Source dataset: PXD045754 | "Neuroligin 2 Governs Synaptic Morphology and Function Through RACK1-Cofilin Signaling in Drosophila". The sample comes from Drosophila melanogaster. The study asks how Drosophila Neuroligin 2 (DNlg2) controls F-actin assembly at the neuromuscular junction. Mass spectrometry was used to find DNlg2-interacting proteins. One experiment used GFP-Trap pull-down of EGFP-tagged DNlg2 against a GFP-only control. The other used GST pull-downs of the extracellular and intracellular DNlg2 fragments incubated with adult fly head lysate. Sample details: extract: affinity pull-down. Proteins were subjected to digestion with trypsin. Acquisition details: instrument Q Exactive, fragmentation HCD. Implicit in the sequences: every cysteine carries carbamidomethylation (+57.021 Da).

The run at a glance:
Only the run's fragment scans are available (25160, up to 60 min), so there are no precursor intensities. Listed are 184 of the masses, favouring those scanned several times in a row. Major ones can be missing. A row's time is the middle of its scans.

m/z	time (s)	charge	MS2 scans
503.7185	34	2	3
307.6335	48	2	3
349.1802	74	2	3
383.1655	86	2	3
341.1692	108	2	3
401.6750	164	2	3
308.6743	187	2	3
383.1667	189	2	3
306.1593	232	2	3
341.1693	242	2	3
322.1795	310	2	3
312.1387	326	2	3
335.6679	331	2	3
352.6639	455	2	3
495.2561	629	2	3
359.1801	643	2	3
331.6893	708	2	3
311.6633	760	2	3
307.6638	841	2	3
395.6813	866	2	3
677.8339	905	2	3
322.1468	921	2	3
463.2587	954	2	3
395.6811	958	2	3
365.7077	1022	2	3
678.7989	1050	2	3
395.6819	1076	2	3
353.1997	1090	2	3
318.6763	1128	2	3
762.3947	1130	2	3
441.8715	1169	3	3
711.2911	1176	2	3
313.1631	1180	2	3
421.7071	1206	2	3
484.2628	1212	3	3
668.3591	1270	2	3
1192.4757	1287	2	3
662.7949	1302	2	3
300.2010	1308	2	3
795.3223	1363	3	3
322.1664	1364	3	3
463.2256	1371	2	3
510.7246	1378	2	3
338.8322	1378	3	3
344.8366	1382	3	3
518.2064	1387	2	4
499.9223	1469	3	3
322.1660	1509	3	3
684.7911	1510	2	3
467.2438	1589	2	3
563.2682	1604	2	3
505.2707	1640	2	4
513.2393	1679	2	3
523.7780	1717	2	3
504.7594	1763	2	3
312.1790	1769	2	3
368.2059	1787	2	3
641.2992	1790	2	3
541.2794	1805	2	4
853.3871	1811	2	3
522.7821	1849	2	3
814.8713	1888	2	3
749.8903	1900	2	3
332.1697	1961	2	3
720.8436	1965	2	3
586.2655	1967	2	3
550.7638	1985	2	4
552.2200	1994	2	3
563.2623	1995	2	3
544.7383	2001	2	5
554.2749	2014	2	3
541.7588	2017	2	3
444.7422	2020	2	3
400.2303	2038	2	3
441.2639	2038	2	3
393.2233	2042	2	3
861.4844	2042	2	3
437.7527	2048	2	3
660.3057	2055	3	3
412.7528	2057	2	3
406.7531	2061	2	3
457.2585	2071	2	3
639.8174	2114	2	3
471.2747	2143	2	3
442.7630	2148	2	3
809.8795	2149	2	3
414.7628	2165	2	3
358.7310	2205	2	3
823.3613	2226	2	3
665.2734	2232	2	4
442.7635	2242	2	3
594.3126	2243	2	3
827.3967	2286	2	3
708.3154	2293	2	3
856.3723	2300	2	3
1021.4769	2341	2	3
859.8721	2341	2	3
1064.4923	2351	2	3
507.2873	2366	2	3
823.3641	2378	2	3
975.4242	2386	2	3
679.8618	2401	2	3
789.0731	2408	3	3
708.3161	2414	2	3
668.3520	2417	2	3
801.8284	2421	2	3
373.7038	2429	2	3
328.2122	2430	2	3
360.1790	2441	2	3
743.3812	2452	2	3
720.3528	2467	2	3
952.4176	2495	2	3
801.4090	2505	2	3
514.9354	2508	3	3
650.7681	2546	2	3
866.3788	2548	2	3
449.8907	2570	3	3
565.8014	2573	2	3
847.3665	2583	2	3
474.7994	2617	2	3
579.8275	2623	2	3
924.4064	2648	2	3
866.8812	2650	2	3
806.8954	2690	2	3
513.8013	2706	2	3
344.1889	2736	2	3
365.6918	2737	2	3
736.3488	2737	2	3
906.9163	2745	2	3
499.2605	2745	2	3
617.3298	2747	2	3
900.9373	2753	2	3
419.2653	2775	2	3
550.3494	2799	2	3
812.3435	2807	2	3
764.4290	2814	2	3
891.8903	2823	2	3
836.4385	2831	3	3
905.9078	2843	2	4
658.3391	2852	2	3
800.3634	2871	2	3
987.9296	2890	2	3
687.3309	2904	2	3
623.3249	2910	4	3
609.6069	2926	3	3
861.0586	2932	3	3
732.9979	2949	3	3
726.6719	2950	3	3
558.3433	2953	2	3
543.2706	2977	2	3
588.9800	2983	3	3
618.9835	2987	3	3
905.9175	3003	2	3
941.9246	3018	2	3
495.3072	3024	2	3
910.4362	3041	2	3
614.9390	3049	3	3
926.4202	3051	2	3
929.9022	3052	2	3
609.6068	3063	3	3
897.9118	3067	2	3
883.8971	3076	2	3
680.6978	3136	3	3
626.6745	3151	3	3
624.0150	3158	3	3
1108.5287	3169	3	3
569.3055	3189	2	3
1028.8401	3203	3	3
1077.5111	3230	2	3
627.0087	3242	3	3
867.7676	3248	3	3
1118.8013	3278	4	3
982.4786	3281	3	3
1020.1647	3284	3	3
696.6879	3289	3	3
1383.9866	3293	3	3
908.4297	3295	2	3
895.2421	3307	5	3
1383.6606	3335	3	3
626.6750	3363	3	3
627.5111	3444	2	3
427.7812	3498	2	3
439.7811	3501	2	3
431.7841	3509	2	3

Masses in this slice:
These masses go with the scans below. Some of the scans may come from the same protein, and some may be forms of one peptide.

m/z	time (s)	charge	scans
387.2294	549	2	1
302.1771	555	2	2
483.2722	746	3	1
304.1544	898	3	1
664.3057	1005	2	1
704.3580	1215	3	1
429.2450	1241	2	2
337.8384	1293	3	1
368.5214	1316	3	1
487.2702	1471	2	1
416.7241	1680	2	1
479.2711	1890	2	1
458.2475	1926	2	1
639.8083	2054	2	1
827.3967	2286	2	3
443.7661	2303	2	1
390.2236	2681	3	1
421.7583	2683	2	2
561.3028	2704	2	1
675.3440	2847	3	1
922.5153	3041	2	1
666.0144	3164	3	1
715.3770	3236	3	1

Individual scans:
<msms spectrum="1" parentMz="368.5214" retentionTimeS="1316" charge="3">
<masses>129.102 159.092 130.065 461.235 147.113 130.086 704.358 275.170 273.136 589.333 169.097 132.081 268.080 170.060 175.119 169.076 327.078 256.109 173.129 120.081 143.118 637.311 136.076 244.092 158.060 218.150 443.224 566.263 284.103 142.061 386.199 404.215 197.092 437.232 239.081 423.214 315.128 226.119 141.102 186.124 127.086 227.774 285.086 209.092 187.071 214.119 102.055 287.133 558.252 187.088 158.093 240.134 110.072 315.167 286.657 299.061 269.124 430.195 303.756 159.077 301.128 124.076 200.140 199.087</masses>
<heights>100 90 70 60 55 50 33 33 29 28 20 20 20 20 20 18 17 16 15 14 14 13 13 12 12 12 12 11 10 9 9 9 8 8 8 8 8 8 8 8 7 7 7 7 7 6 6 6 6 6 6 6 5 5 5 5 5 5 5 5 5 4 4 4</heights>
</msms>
Top hit: VNWDKGEGAK - 99%
Source protein: Trehalose 6-phosphate phosphatase (Tppl, Q9VM18)
Interpreted peaks:
immonium E 102.055
y1-H2O 129.102
y1-NH3 130.086
y1 147.113
immonium W 159.092
a2 186.124
b2-NH3 197.092
y2-H2O 200.140
b2 214.119
y2 218.150
int. GEG 244.092
y3 275.170
y6-NH3²⁺ 286.657
int. GEGA 315.128
int. KGE 315.167
y4 404.215
int. DKGE 430.195
y5-H2O 443.224
y5 461.235
y6 589.333
y7 704.358

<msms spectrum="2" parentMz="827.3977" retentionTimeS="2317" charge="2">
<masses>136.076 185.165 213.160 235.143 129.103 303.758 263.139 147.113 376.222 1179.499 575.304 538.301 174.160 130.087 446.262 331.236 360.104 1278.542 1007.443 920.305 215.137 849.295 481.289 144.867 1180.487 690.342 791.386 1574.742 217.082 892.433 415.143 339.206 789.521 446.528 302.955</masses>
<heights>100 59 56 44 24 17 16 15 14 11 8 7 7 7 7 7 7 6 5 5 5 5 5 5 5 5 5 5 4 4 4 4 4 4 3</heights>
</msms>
Top hit: IVYVGDDTTDEDAIK - 99%
Source protein: Trehalose 6-phosphate phosphatase (Tppl, Q9VM18)
Interpreted peaks:
y1-H2O 129.103
y1-NH3 130.087
immonium Y 136.076
y1 147.113
a2 185.165
b2 213.160
int. DT 217.082
int. VY-CO 235.143
int. VY 263.139
y3 331.236
int. DED 360.104
b3 376.222
y4 446.262
y5 575.304
y6 690.342
y7 791.386
y8 892.433
y9 1007.443
y11 1179.499

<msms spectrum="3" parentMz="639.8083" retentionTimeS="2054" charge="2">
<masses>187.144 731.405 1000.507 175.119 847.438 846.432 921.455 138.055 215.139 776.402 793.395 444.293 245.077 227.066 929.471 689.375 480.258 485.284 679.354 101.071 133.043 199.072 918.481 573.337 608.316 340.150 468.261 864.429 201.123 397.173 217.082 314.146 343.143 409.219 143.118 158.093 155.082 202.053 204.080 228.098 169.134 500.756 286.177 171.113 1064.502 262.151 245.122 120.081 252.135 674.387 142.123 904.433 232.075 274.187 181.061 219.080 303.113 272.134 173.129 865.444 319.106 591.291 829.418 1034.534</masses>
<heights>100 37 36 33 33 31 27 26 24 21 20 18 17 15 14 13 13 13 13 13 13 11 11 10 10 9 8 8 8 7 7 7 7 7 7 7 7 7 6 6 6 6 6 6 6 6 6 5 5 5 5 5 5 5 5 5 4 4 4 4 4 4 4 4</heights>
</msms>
Top hit: EDLGANAQAFSR - 99%
Source protein: GH25683p (Dmel\CG4239, Q9VXG9)
Interpreted peaks:
immonium Q 101.071
immonium F 120.081
y1-NH3 158.093
y1 175.119
a2 217.082
b2-H2O 227.066
b2 245.077
y2-NH3 245.122
y2 262.151
int. NAQ 314.146
b3-H2O 340.150
b4-H2O 397.173
y3 409.219
y4 480.258
y5-NH3 591.291
y5 608.316
y6 679.354
y7 793.395
y8 864.429
y9-NH3 904.433
y9 921.455
y10 1034.534

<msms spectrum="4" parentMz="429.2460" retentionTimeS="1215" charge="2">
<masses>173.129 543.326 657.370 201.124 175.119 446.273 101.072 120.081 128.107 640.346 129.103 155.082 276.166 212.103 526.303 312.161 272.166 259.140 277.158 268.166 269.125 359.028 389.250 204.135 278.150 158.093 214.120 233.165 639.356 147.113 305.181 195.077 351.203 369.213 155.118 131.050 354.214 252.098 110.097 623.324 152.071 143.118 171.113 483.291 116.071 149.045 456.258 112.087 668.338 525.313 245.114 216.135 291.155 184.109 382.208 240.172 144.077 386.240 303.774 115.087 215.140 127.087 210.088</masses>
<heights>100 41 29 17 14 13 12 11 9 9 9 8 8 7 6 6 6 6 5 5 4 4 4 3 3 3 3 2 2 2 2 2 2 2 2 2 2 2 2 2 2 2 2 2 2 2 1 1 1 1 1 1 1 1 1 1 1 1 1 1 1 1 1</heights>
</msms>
Top hit: TVNPGITR - 99%
Source protein: Alcohol dehydrogenase (Adh, P00334)
Interpreted peaks:
immonium R-NH3 112.087
int. PG-CO 127.087
int. GI-CO 143.118
int. PG 155.082
y1-NH3 158.093
int. GI 171.113
a2 173.129
y1 175.119
int. NP-CO 184.109
b2 201.124
int. NP 212.103
int. VN 214.120
int. IT 215.140
y2-NH3 259.140
int. PGI 268.166
int. NPG 269.125
y5²⁺ 272.166
y2 276.166
int. PGIT 369.213
int. NPGI 382.208
y3 389.250
y4 446.273
y5-H2O 525.313
y5-NH3 526.303
y5 543.326
y6-H2O 639.356
y6-NH3 640.346
y6 657.370

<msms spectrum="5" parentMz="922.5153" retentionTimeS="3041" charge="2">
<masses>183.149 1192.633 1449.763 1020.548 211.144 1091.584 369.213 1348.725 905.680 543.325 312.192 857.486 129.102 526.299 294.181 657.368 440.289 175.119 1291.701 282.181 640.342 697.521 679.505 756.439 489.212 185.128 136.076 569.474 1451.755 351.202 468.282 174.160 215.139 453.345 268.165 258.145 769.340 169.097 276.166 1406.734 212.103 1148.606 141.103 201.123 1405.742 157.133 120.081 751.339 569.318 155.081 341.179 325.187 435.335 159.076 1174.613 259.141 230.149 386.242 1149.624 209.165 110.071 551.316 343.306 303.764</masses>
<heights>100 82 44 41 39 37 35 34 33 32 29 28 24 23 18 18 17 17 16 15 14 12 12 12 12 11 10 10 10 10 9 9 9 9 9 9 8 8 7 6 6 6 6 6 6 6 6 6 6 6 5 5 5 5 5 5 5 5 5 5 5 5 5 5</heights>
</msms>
Relative to scan 4, this peptide measures about 986.54 Da heavier. The peaks in common include that scan's y1, y2, y5 and y6.
Top hit: LAPITGVTAYTVNPGITR - 99%
Source protein: Alcohol dehydrogenase (Adh, P00334)
Interpreted peaks:
immonium Y 136.076
int. AP-CO 141.103
int. PG 155.081
a2 157.133
int. TG 159.076
int. AP 169.097
y1 175.119
int. PI-CO 183.149
b2 185.128
int. VT 201.123
int. PI 211.144
int. NP 212.103
int. IT 215.139
int. TGV 258.145
y2-NH3 259.141
int. PGI 268.165
y2 276.166
b3 282.181
int. PIT-H2O 294.181
int. PIT 312.192
int. PITG 369.213
int. PITGV 468.282
y5-NH3 526.299
y5 543.325
y6-NH3 640.342
y6 657.368
y7 756.439
y8 857.486
y9 1020.548
y10 1091.584
y11-H2O 1174.613
y11 1192.633
y12 1291.701
y13 1348.725
y14 1449.763

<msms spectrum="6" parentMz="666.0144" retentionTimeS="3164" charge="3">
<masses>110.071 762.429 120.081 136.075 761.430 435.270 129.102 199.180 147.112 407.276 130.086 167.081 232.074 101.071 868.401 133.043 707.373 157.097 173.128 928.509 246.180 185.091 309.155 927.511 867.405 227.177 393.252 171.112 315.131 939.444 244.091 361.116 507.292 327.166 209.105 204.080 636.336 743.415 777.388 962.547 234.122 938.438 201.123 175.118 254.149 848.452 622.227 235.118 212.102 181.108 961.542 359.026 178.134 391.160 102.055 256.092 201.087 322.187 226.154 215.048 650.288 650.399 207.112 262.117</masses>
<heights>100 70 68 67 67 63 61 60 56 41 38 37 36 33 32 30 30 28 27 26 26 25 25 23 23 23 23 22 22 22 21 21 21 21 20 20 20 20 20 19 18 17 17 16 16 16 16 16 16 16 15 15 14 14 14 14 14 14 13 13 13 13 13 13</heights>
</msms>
Top hit: LLAHPTQPSLACAENFVK - 99%
Source protein: Alcohol dehydrogenase (Adh, P00334)
Interpreted peaks:
immonium Q 101.071
immonium E 102.055
immonium H 110.071
immonium F 120.081
y1-H2O 129.102
y1-NH3 130.086
immonium C(cam) 133.043
y1 147.112
a2 199.180
b2 227.177
y2 246.180
y4²⁺ 254.149
int. PTQ-H2O 309.155
int. AEN 315.131
int. LAH 322.187
int. PTQ 327.166
int. CAE 361.116
int. ENF 391.160
y3 393.252
a4 407.276
b4 435.270
y4 507.292
y5 636.336
y6 707.373
b7-H2O 743.415
b7 761.430
y7 867.405
b9-H2O 927.511
b9-H2O 13C 928.509
y8 938.438

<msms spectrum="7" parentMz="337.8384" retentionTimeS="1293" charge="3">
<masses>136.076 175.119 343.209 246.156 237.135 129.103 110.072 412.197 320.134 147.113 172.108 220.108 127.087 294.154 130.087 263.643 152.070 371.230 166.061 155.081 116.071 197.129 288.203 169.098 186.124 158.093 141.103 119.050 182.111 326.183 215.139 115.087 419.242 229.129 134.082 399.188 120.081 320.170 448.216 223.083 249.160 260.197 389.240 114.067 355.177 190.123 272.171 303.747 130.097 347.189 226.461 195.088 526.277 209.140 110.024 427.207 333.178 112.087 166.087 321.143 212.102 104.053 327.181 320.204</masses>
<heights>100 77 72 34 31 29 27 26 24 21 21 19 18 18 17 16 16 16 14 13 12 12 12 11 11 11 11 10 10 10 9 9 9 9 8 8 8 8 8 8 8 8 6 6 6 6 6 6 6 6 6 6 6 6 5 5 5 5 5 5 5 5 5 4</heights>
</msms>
Top hit: VHGPYDPAR - 98%
Source protein: Putative ATP synthase subunit f, mitochondrial (ATPsynF, Q9W141)
Interpreted peaks:
immonium H 110.072
immonium R-NH3 112.087
int. GP-CO 127.087
immonium Y 136.076
int. PA-CO 141.103
int. GP 155.081
y1-NH3 158.093
int. PA 169.098
y3²⁺ 172.108
y1 175.119
int. HG 195.088
a2 209.140
y2-NH3 229.129
b2 237.135
y2 246.156
b3 294.154
y3-NH3 326.183
y3 343.209

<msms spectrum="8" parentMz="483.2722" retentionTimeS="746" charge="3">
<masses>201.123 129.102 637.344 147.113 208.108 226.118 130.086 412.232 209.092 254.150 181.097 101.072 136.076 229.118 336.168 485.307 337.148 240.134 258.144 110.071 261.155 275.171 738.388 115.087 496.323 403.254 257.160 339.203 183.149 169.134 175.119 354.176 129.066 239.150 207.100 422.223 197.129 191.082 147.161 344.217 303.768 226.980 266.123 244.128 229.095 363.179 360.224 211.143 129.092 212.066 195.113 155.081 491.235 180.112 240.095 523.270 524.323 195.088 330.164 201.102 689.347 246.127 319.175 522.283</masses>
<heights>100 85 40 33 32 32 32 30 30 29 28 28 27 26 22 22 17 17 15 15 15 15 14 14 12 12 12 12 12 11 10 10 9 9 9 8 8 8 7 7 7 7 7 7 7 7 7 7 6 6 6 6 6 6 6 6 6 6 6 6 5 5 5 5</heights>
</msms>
Top hit: QPQPQQQKPLQK - 90%
Source protein: 5' nucleotidase B, isoform E (Nt5b, Q9VWV4)
Interpreted peaks:
a1 101.072
y1-H2O 129.102
y1-NH3 130.086
y1 147.113
b2-H2O 208.108
b2-NH3 209.092
b2 226.118
y2-H2O 257.160
y2-NH3 258.144
y2 275.171
b3-H2O 336.168
b3-NH3 337.148
int. PLQ 339.203
b3 354.176
y4 485.307

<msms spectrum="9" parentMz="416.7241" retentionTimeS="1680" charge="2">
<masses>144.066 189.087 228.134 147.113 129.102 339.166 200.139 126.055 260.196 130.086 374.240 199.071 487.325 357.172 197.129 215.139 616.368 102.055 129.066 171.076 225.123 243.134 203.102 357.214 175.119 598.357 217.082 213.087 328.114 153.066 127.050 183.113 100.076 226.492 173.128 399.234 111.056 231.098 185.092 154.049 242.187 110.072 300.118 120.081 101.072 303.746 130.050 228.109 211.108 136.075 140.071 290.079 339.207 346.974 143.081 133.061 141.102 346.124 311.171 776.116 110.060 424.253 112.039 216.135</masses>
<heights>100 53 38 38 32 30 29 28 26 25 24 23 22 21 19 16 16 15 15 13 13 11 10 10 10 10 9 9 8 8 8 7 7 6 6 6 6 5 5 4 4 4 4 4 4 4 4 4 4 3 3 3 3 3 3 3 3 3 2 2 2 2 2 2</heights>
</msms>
Top hit: DTEINIK - 99%
Source protein: Trehalose 6-phosphate phosphatase (Tppl, Q9VM18)
Interpreted peaks:
immonium E 102.055
y1-H2O 129.102
y1-NH3 130.086
y1 147.113
a2 189.087
b2-H2O 199.071
b2 217.082
y2-H2O 242.187
y2 260.196
b3-H2O 328.114
b3 346.124
y3-NH3 357.214
y3 374.240
y4 487.325
y5-H2O 598.357
y5 616.368

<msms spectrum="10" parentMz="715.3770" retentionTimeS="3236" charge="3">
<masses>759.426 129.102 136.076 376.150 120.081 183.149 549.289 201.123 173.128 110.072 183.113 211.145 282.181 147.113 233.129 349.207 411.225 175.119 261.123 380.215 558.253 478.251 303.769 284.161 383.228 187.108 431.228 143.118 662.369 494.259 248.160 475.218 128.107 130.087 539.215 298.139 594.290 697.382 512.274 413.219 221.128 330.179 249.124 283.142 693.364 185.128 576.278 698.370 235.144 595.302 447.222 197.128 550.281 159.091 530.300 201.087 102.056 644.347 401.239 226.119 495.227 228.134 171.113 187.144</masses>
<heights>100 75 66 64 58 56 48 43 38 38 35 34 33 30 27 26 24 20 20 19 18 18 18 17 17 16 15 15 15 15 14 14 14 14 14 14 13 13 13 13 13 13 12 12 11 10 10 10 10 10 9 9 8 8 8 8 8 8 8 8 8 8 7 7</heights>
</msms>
Top hit: VTVTFYPYDVTVPIAETTK - 99%
Source protein: Alcohol dehydrogenase (Adh, P00334)
Interpreted peaks:
immonium E 102.056
immonium F 120.081
y1-H2O 129.102
y1-NH3 130.087
immonium Y 136.076
y1 147.113
a2 173.128
b2-H2O 183.113
int. PI-CO 183.149
int. IA 185.128
int. VP 197.128
int. AE 201.087
b2 201.123
int. PI 211.145
int. TF-CO 221.128
int. YP-CO 233.129
y2 248.160
int. TF 249.124
int. YP 261.123
b3-H2O 282.181
y3 349.207
int. PYD 376.150
y7²⁺ 380.215
b4-H2O 383.228
b4 401.239
int. PIAE 411.225
int. PYDV 475.218
y4 478.251
int. PIAET 512.274
b5-H2O 530.300
int. YPYD 539.215
y5 549.289
y6 662.369
b6-H2O 693.364
y7 759.426

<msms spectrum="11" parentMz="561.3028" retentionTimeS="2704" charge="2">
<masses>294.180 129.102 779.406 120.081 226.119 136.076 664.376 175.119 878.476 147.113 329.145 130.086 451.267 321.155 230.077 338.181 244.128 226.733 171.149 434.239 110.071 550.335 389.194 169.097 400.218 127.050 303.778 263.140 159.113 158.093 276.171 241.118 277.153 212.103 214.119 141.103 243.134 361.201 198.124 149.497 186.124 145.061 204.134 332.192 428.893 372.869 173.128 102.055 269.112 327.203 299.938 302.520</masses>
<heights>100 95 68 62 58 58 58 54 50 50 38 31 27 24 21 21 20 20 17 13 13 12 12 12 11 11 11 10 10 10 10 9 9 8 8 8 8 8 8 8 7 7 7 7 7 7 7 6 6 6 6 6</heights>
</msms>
Top hit: GSVVDNVLYR - 99%
Source protein: Cytochrome c oxidase subunit 7A, mitochondrial (COX7A, Q9VHS2)
Interpreted peaks:
b2-H2O 127.050
immonium Y 136.076
b2 145.061
y1-NH3 158.093
y1 175.119
int. NV-CO 186.124
int. NV 214.119
b3-H2O 226.119
int. DN 230.077
b3 244.128
int. LY 277.153
y2-NH3 321.155
int. NVL 327.203
int. VDN 329.145
y2 338.181
y3-NH3 434.239
y3 451.267
y4 550.335
y5 664.376
y6 779.406
y7 878.476

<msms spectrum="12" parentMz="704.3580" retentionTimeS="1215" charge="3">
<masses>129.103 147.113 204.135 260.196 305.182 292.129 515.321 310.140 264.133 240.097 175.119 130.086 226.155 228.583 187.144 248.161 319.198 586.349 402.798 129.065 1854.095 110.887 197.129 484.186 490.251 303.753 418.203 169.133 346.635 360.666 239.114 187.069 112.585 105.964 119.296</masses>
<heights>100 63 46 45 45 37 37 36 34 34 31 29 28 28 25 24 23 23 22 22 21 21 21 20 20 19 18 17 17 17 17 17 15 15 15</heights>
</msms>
Top hit: QQDGEEPKKDEAVAAPVATK - 90%
Source protein: Failed axon connections (fax, Q95RI5)
Interpreted peaks:
y1-H2O 129.103
y1-NH3 130.086
y1 147.113
b2-H2O 239.114
b2-NH3 240.097
y2 248.161
y3 319.198
y5 515.321

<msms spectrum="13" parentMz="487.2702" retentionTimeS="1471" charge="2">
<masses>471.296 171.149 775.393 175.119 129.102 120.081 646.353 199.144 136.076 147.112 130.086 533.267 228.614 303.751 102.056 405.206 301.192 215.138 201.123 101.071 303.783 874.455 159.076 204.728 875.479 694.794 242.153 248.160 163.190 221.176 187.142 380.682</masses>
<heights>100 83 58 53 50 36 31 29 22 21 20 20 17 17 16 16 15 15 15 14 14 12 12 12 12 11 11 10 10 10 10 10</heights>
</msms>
Top hit: VVEIQTER - 99%
Source protein: Spectrin beta chain (beta-Spec, M9PF16)
Interpreted peaks:
immonium Q 101.071
immonium E 102.056
a2 171.149
y1 175.119
b2 199.144
y3 405.206
y4 533.267
y5 646.353
y6 775.393
y7 874.455

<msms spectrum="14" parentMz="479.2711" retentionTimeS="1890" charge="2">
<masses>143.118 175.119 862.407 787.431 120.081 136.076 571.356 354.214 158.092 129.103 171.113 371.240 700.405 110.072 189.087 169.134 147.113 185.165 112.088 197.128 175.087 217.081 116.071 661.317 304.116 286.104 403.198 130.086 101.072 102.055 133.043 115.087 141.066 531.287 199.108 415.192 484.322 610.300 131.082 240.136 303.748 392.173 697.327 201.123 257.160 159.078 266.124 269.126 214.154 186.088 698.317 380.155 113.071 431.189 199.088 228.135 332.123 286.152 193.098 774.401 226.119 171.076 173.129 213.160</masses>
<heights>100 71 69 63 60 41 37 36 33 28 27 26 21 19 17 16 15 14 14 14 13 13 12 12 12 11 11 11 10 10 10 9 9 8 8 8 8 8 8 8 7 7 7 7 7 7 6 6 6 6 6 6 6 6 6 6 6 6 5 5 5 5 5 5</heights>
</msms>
Top hit: AVSESLPVR - 99%
Source protein: Uncharacterized protein CG45078 (CG45078, C0HK94)
Interpreted peaks:
immonium E 102.055
immonium R-NH3 112.088
a2 143.118
y1-NH3 158.092
int. PV-CO 169.134
b2 171.113
int. SL-CO 173.129
y1 175.119
int. SE-CO 189.087
int. PV 197.128
int. SL 201.123
int. SE 217.081
b3-H2O 240.136
y2-NH3 257.160
int. SES-H2O 286.104
int. SES 304.116
y3-NH3 354.214
y3 371.240
y4 484.322
y5 571.356
y6 700.405
y7 787.431

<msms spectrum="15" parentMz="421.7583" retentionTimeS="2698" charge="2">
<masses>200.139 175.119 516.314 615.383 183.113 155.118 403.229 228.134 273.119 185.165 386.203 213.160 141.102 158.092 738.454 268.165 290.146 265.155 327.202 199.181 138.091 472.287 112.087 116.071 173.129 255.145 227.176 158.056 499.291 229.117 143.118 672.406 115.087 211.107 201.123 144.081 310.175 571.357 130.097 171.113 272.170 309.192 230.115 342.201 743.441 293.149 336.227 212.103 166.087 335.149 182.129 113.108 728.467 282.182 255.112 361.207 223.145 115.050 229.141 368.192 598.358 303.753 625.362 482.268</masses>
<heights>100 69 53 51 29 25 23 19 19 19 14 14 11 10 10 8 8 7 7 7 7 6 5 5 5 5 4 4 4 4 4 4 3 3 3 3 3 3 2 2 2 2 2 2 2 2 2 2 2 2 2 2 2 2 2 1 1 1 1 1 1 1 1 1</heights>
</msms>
Top hit: NLVILDR - 99%
Source protein: Alcohol dehydrogenase (Adh, P00334)
Interpreted peaks:
immonium R-NH3 112.087
y1-NH3 158.092
y1 175.119
int. LV-CO 185.165
int. IL-CO 199.181
a2 200.139
int. LD-CO 201.123
b2-NH3 211.107
int. LV 213.160
int. IL 227.176
b2 228.134
int. LD 229.117
y2-NH3 273.119
y2 290.146
b3-H2O 309.192
b3-NH3 310.175
b3 327.202
int. ILD 342.201
y3-NH3 386.203
y3 403.229
y4-NH3 499.291
y4 516.314
y5-NH3 598.358
y5 615.383
y6 728.467

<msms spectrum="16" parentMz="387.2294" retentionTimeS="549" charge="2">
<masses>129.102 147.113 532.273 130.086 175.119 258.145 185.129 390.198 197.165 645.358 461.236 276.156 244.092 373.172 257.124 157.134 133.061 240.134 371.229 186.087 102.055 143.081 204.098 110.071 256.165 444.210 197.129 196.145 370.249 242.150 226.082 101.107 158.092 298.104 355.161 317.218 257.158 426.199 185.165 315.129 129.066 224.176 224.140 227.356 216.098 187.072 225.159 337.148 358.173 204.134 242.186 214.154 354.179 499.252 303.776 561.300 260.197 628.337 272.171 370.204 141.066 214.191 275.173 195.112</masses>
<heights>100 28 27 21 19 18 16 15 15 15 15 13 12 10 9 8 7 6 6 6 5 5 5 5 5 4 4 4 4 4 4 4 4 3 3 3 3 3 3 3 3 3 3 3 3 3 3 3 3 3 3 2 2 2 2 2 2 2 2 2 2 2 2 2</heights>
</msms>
Top hit: KLAANEK - 99%
Source protein: Trehalose 6-phosphate phosphatase (Tppl, Q9VM18)
Interpreted peaks:
a1 101.107
immonium E 102.055
y1-H2O 129.102
y1-NH3 130.086
y1 147.113
a2 214.191
b2-H2O 224.176
b2-NH3 225.159
b2 242.186
int. LAA 256.165
int. AAN 257.124
y2-H2O 258.145
y2 276.156
int. ANE 315.129
y3-NH3 373.172
y3 390.198
y4-NH3 444.210
y4 461.236
y5 532.273
y6 645.358

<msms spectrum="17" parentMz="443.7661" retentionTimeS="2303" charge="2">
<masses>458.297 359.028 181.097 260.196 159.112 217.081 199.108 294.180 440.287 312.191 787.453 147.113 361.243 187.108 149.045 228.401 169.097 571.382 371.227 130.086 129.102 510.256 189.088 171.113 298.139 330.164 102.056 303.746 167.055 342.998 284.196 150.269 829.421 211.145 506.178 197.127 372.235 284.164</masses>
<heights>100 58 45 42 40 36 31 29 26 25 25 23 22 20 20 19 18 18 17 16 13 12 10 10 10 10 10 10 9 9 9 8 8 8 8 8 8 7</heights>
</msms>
Top hit: VSELPTLK - 99%
Source protein: Trehalose 6-phosphate phosphatase (Tppl, Q9VM18)
Interpreted peaks:
immonium E 102.056
y1-H2O 129.102
y1-NH3 130.086
y1 147.113
a2 159.112
b2-H2O 169.097
int. PT-CO 171.113
int. PT-H2O 181.097
b2 187.108
int. SE-CO 189.088
int. PT 199.108
int. LP 211.145
int. SE 217.081
y2 260.196
int. LPT-H2O 294.180
b3-H2O 298.139
int. LPT 312.191
int. SEL 330.164
y3 361.243
y4-H2O 440.287
y4 458.297
y5 571.382
y7 787.453

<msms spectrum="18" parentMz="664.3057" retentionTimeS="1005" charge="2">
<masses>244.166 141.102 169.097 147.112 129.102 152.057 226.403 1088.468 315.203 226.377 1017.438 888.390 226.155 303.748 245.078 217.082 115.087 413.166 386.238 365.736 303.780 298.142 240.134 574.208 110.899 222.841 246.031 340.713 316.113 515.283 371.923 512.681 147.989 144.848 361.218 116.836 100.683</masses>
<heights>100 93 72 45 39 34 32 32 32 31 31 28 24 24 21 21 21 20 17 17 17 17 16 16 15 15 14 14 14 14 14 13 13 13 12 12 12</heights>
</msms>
Top hit: AAPAEDEEEAAPK - 98%
Source protein: GM03767p (mRpL12, Q9VSR5)
Interpreted peaks:
a2 115.087
y1-H2O 129.102
y1 147.112
y2-H2O 226.155
b3 240.134
y2 244.166
int. PAE 298.142
y3 315.203
int. AED 316.113
y4 386.238
int. PAED 413.166
y5 515.283
y8 888.390
y9 1017.438
y10 1088.468

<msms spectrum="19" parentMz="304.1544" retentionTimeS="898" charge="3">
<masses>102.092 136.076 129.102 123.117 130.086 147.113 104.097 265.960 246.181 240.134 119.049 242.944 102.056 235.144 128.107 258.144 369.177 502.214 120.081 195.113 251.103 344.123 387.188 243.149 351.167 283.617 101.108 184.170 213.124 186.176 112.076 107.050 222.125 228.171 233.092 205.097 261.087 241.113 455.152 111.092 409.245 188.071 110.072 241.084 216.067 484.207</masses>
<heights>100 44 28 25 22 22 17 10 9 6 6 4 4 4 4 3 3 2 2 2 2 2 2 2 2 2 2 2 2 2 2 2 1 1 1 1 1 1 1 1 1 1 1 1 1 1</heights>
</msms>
Top hit: KEEDYVK - 99%
Source protein: Trehalose 6-phosphate phosphatase (Tppl, Q9VM18)
Interpreted peaks:
a1 101.108
immonium E 102.056
y1-H2O 129.102
y1-NH3 130.086
immonium Y 136.076
y1 147.113
y2-H2O 228.171
b2-H2O 240.134
y2 246.181
b2 258.144
b3-H2O 369.177
b3 387.188
y3 409.245
b4-H2O 484.207
b4 502.214

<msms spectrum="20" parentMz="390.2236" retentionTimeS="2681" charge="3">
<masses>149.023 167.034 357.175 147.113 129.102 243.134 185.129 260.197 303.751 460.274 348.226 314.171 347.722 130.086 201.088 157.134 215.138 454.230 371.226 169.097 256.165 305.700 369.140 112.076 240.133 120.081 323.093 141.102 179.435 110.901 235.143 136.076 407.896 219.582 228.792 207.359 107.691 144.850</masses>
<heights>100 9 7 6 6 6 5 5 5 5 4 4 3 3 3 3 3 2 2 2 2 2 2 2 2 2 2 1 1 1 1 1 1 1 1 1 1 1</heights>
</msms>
Top hit: IENPAAIAELK - 99%
Source protein: Alcohol dehydrogenase (Adh, P00334)
Interpreted peaks:
y1-H2O 129.102
y1-NH3 130.086
y1 147.113
a2 215.138
b2 243.134
y2 260.197
b3 357.175
y3-H2O 371.226
b4 454.230
y4 460.274

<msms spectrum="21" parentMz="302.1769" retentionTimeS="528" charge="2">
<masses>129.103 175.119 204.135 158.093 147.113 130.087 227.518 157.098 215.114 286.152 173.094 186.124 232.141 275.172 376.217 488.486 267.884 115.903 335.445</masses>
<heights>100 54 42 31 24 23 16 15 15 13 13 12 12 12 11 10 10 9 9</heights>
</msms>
Top hit: GVATAGK - 90%
Source protein: Glutamine synthetase 1, mitochondrial (Gs1, P20477)
Interpreted peaks:
a2 129.103
y1-NH3 130.087
y1 147.113
b2 157.098
int. AT 173.094
y2-H2O 186.124
y2 204.135
y3 275.172
y4 376.217

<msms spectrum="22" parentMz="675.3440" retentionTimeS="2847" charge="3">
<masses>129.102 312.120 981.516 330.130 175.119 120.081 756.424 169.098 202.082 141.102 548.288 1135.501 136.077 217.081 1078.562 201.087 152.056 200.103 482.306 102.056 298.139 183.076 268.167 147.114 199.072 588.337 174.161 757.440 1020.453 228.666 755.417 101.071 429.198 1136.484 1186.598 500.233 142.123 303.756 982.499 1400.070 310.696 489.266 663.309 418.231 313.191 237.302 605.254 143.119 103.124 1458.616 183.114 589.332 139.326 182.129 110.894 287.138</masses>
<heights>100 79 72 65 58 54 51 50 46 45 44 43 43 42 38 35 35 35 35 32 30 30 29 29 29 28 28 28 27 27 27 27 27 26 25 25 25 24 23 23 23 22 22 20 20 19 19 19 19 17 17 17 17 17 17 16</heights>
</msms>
Top hit: (ac)-ASEVAQIPAEETPAVAAAEK - 99%
Source protein: Failed axon connections (fax, Q95RI5)
Interpreted peaks:
immonium Q 101.071
immonium E 102.056
y1-H2O 129.102
y1 147.114
b2-H2O 183.076
b2 201.087
int. PAV 268.167
int. PAE 298.139
b3-H2O 312.120
b3 330.130
y4 418.231
b4 429.198
y5 489.266
b5 500.233
y6 588.337
y8 756.424
y12 1186.598

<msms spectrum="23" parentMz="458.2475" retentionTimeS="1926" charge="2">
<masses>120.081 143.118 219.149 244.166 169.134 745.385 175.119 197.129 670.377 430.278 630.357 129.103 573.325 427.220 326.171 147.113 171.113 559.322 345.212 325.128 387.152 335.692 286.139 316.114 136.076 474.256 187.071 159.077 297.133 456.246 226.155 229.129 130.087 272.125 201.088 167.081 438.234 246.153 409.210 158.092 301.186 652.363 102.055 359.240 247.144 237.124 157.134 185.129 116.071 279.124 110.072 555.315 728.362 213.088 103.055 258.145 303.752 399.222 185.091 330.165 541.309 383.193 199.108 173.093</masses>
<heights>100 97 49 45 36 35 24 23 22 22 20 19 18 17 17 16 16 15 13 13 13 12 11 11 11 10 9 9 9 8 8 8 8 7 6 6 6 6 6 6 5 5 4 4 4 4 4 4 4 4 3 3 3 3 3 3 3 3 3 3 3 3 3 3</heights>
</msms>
Top hit: GIDAEAIAR - 99%
Source protein: 5-formyltetrahydrofolate cyclo-ligase (CG34424-RA, H9XQB1)
Interpreted peaks:
immonium E 102.055
a2 143.118
y1-NH3 158.092
b2 171.113
y1 175.119
y2-NH3 229.129
y2 246.153
a3 258.145
int. AEA 272.125
b3 286.139
int. DAE 316.114
y3 359.240
int. DAEA 387.152
y4 430.278
y5-H2O 541.309
y5 559.322
y6 630.357
y7-NH3 728.362
y7 745.385

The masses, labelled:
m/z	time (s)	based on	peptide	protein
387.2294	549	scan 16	KLAANEK	Tppl
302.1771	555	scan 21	GVATAGK	Gs1
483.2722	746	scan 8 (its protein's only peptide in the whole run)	QPQPQQQKPLQK	Nt5b (rests on one peptide)
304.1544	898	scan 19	KEEDYVK	Tppl
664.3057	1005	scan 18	AAPAEDEEEAAPK	mRpL12
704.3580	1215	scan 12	QQDGEEPKKDEAVAAPVATK	fax
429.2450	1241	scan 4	TVNPGITR	Adh
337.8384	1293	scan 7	VHGPYDPAR	ATPsynF
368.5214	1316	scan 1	VNWDKGEGAK	Tppl
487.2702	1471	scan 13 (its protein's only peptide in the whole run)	VVEIQTER	beta-Spec (rests on one peptide)
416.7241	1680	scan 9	DTEINIK	Tppl
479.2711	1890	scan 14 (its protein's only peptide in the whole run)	AVSESLPVR	CG45078 (rests on one peptide)
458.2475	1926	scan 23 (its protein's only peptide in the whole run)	GIDAEAIAR	5-formyltetrahydrofolate cyclo-ligase (H9XQB1) (rests on one peptide)
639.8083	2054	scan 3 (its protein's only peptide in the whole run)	EDLGANAQAFSR	GH25683p (Q9VXG9) (rests on one peptide)
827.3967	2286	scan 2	IVYVGDDTTDEDAIK	Tppl
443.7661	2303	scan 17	VSELPTLK	Tppl
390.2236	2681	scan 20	IENPAAIAELK	Adh
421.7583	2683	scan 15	NLVILDR	Adh
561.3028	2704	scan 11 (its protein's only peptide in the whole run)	GSVVDNVLYR	COX7A (rests on one peptide)
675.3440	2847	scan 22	(ac)-ASEVAQIPAEETPAVAAAEK	fax
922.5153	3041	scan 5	LAPITGVTAYTVNPGITR	Adh
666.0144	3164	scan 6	LLAHPTQPSLACAENFVK	Adh
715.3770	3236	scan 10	VTVTFYPYDVTVPIAETTK	Adh

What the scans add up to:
- Scans 1, 2, 9, 16, 17 and 19: 6 peptides of Trehalose 6-phosphate phosphatase (Tppl, Q9VM18). These scans cover residues 12-18, 54-67, 188-197, 214-228 and 239-246 of its 276 residues.
- Scans 4, 5, 6, 10, 15 and 20: 6 peptides of Alcohol dehydrogenase (Adh, P00334). These scans cover residues 34-51, 57-75, 170-187 and 208-225 of its 256 residues.
- Scans 12 and 22: 2 peptides of Failed axon connections (fax, Q95RI5). These scans cover residues 2-21 and 66-85 of its 418 residues.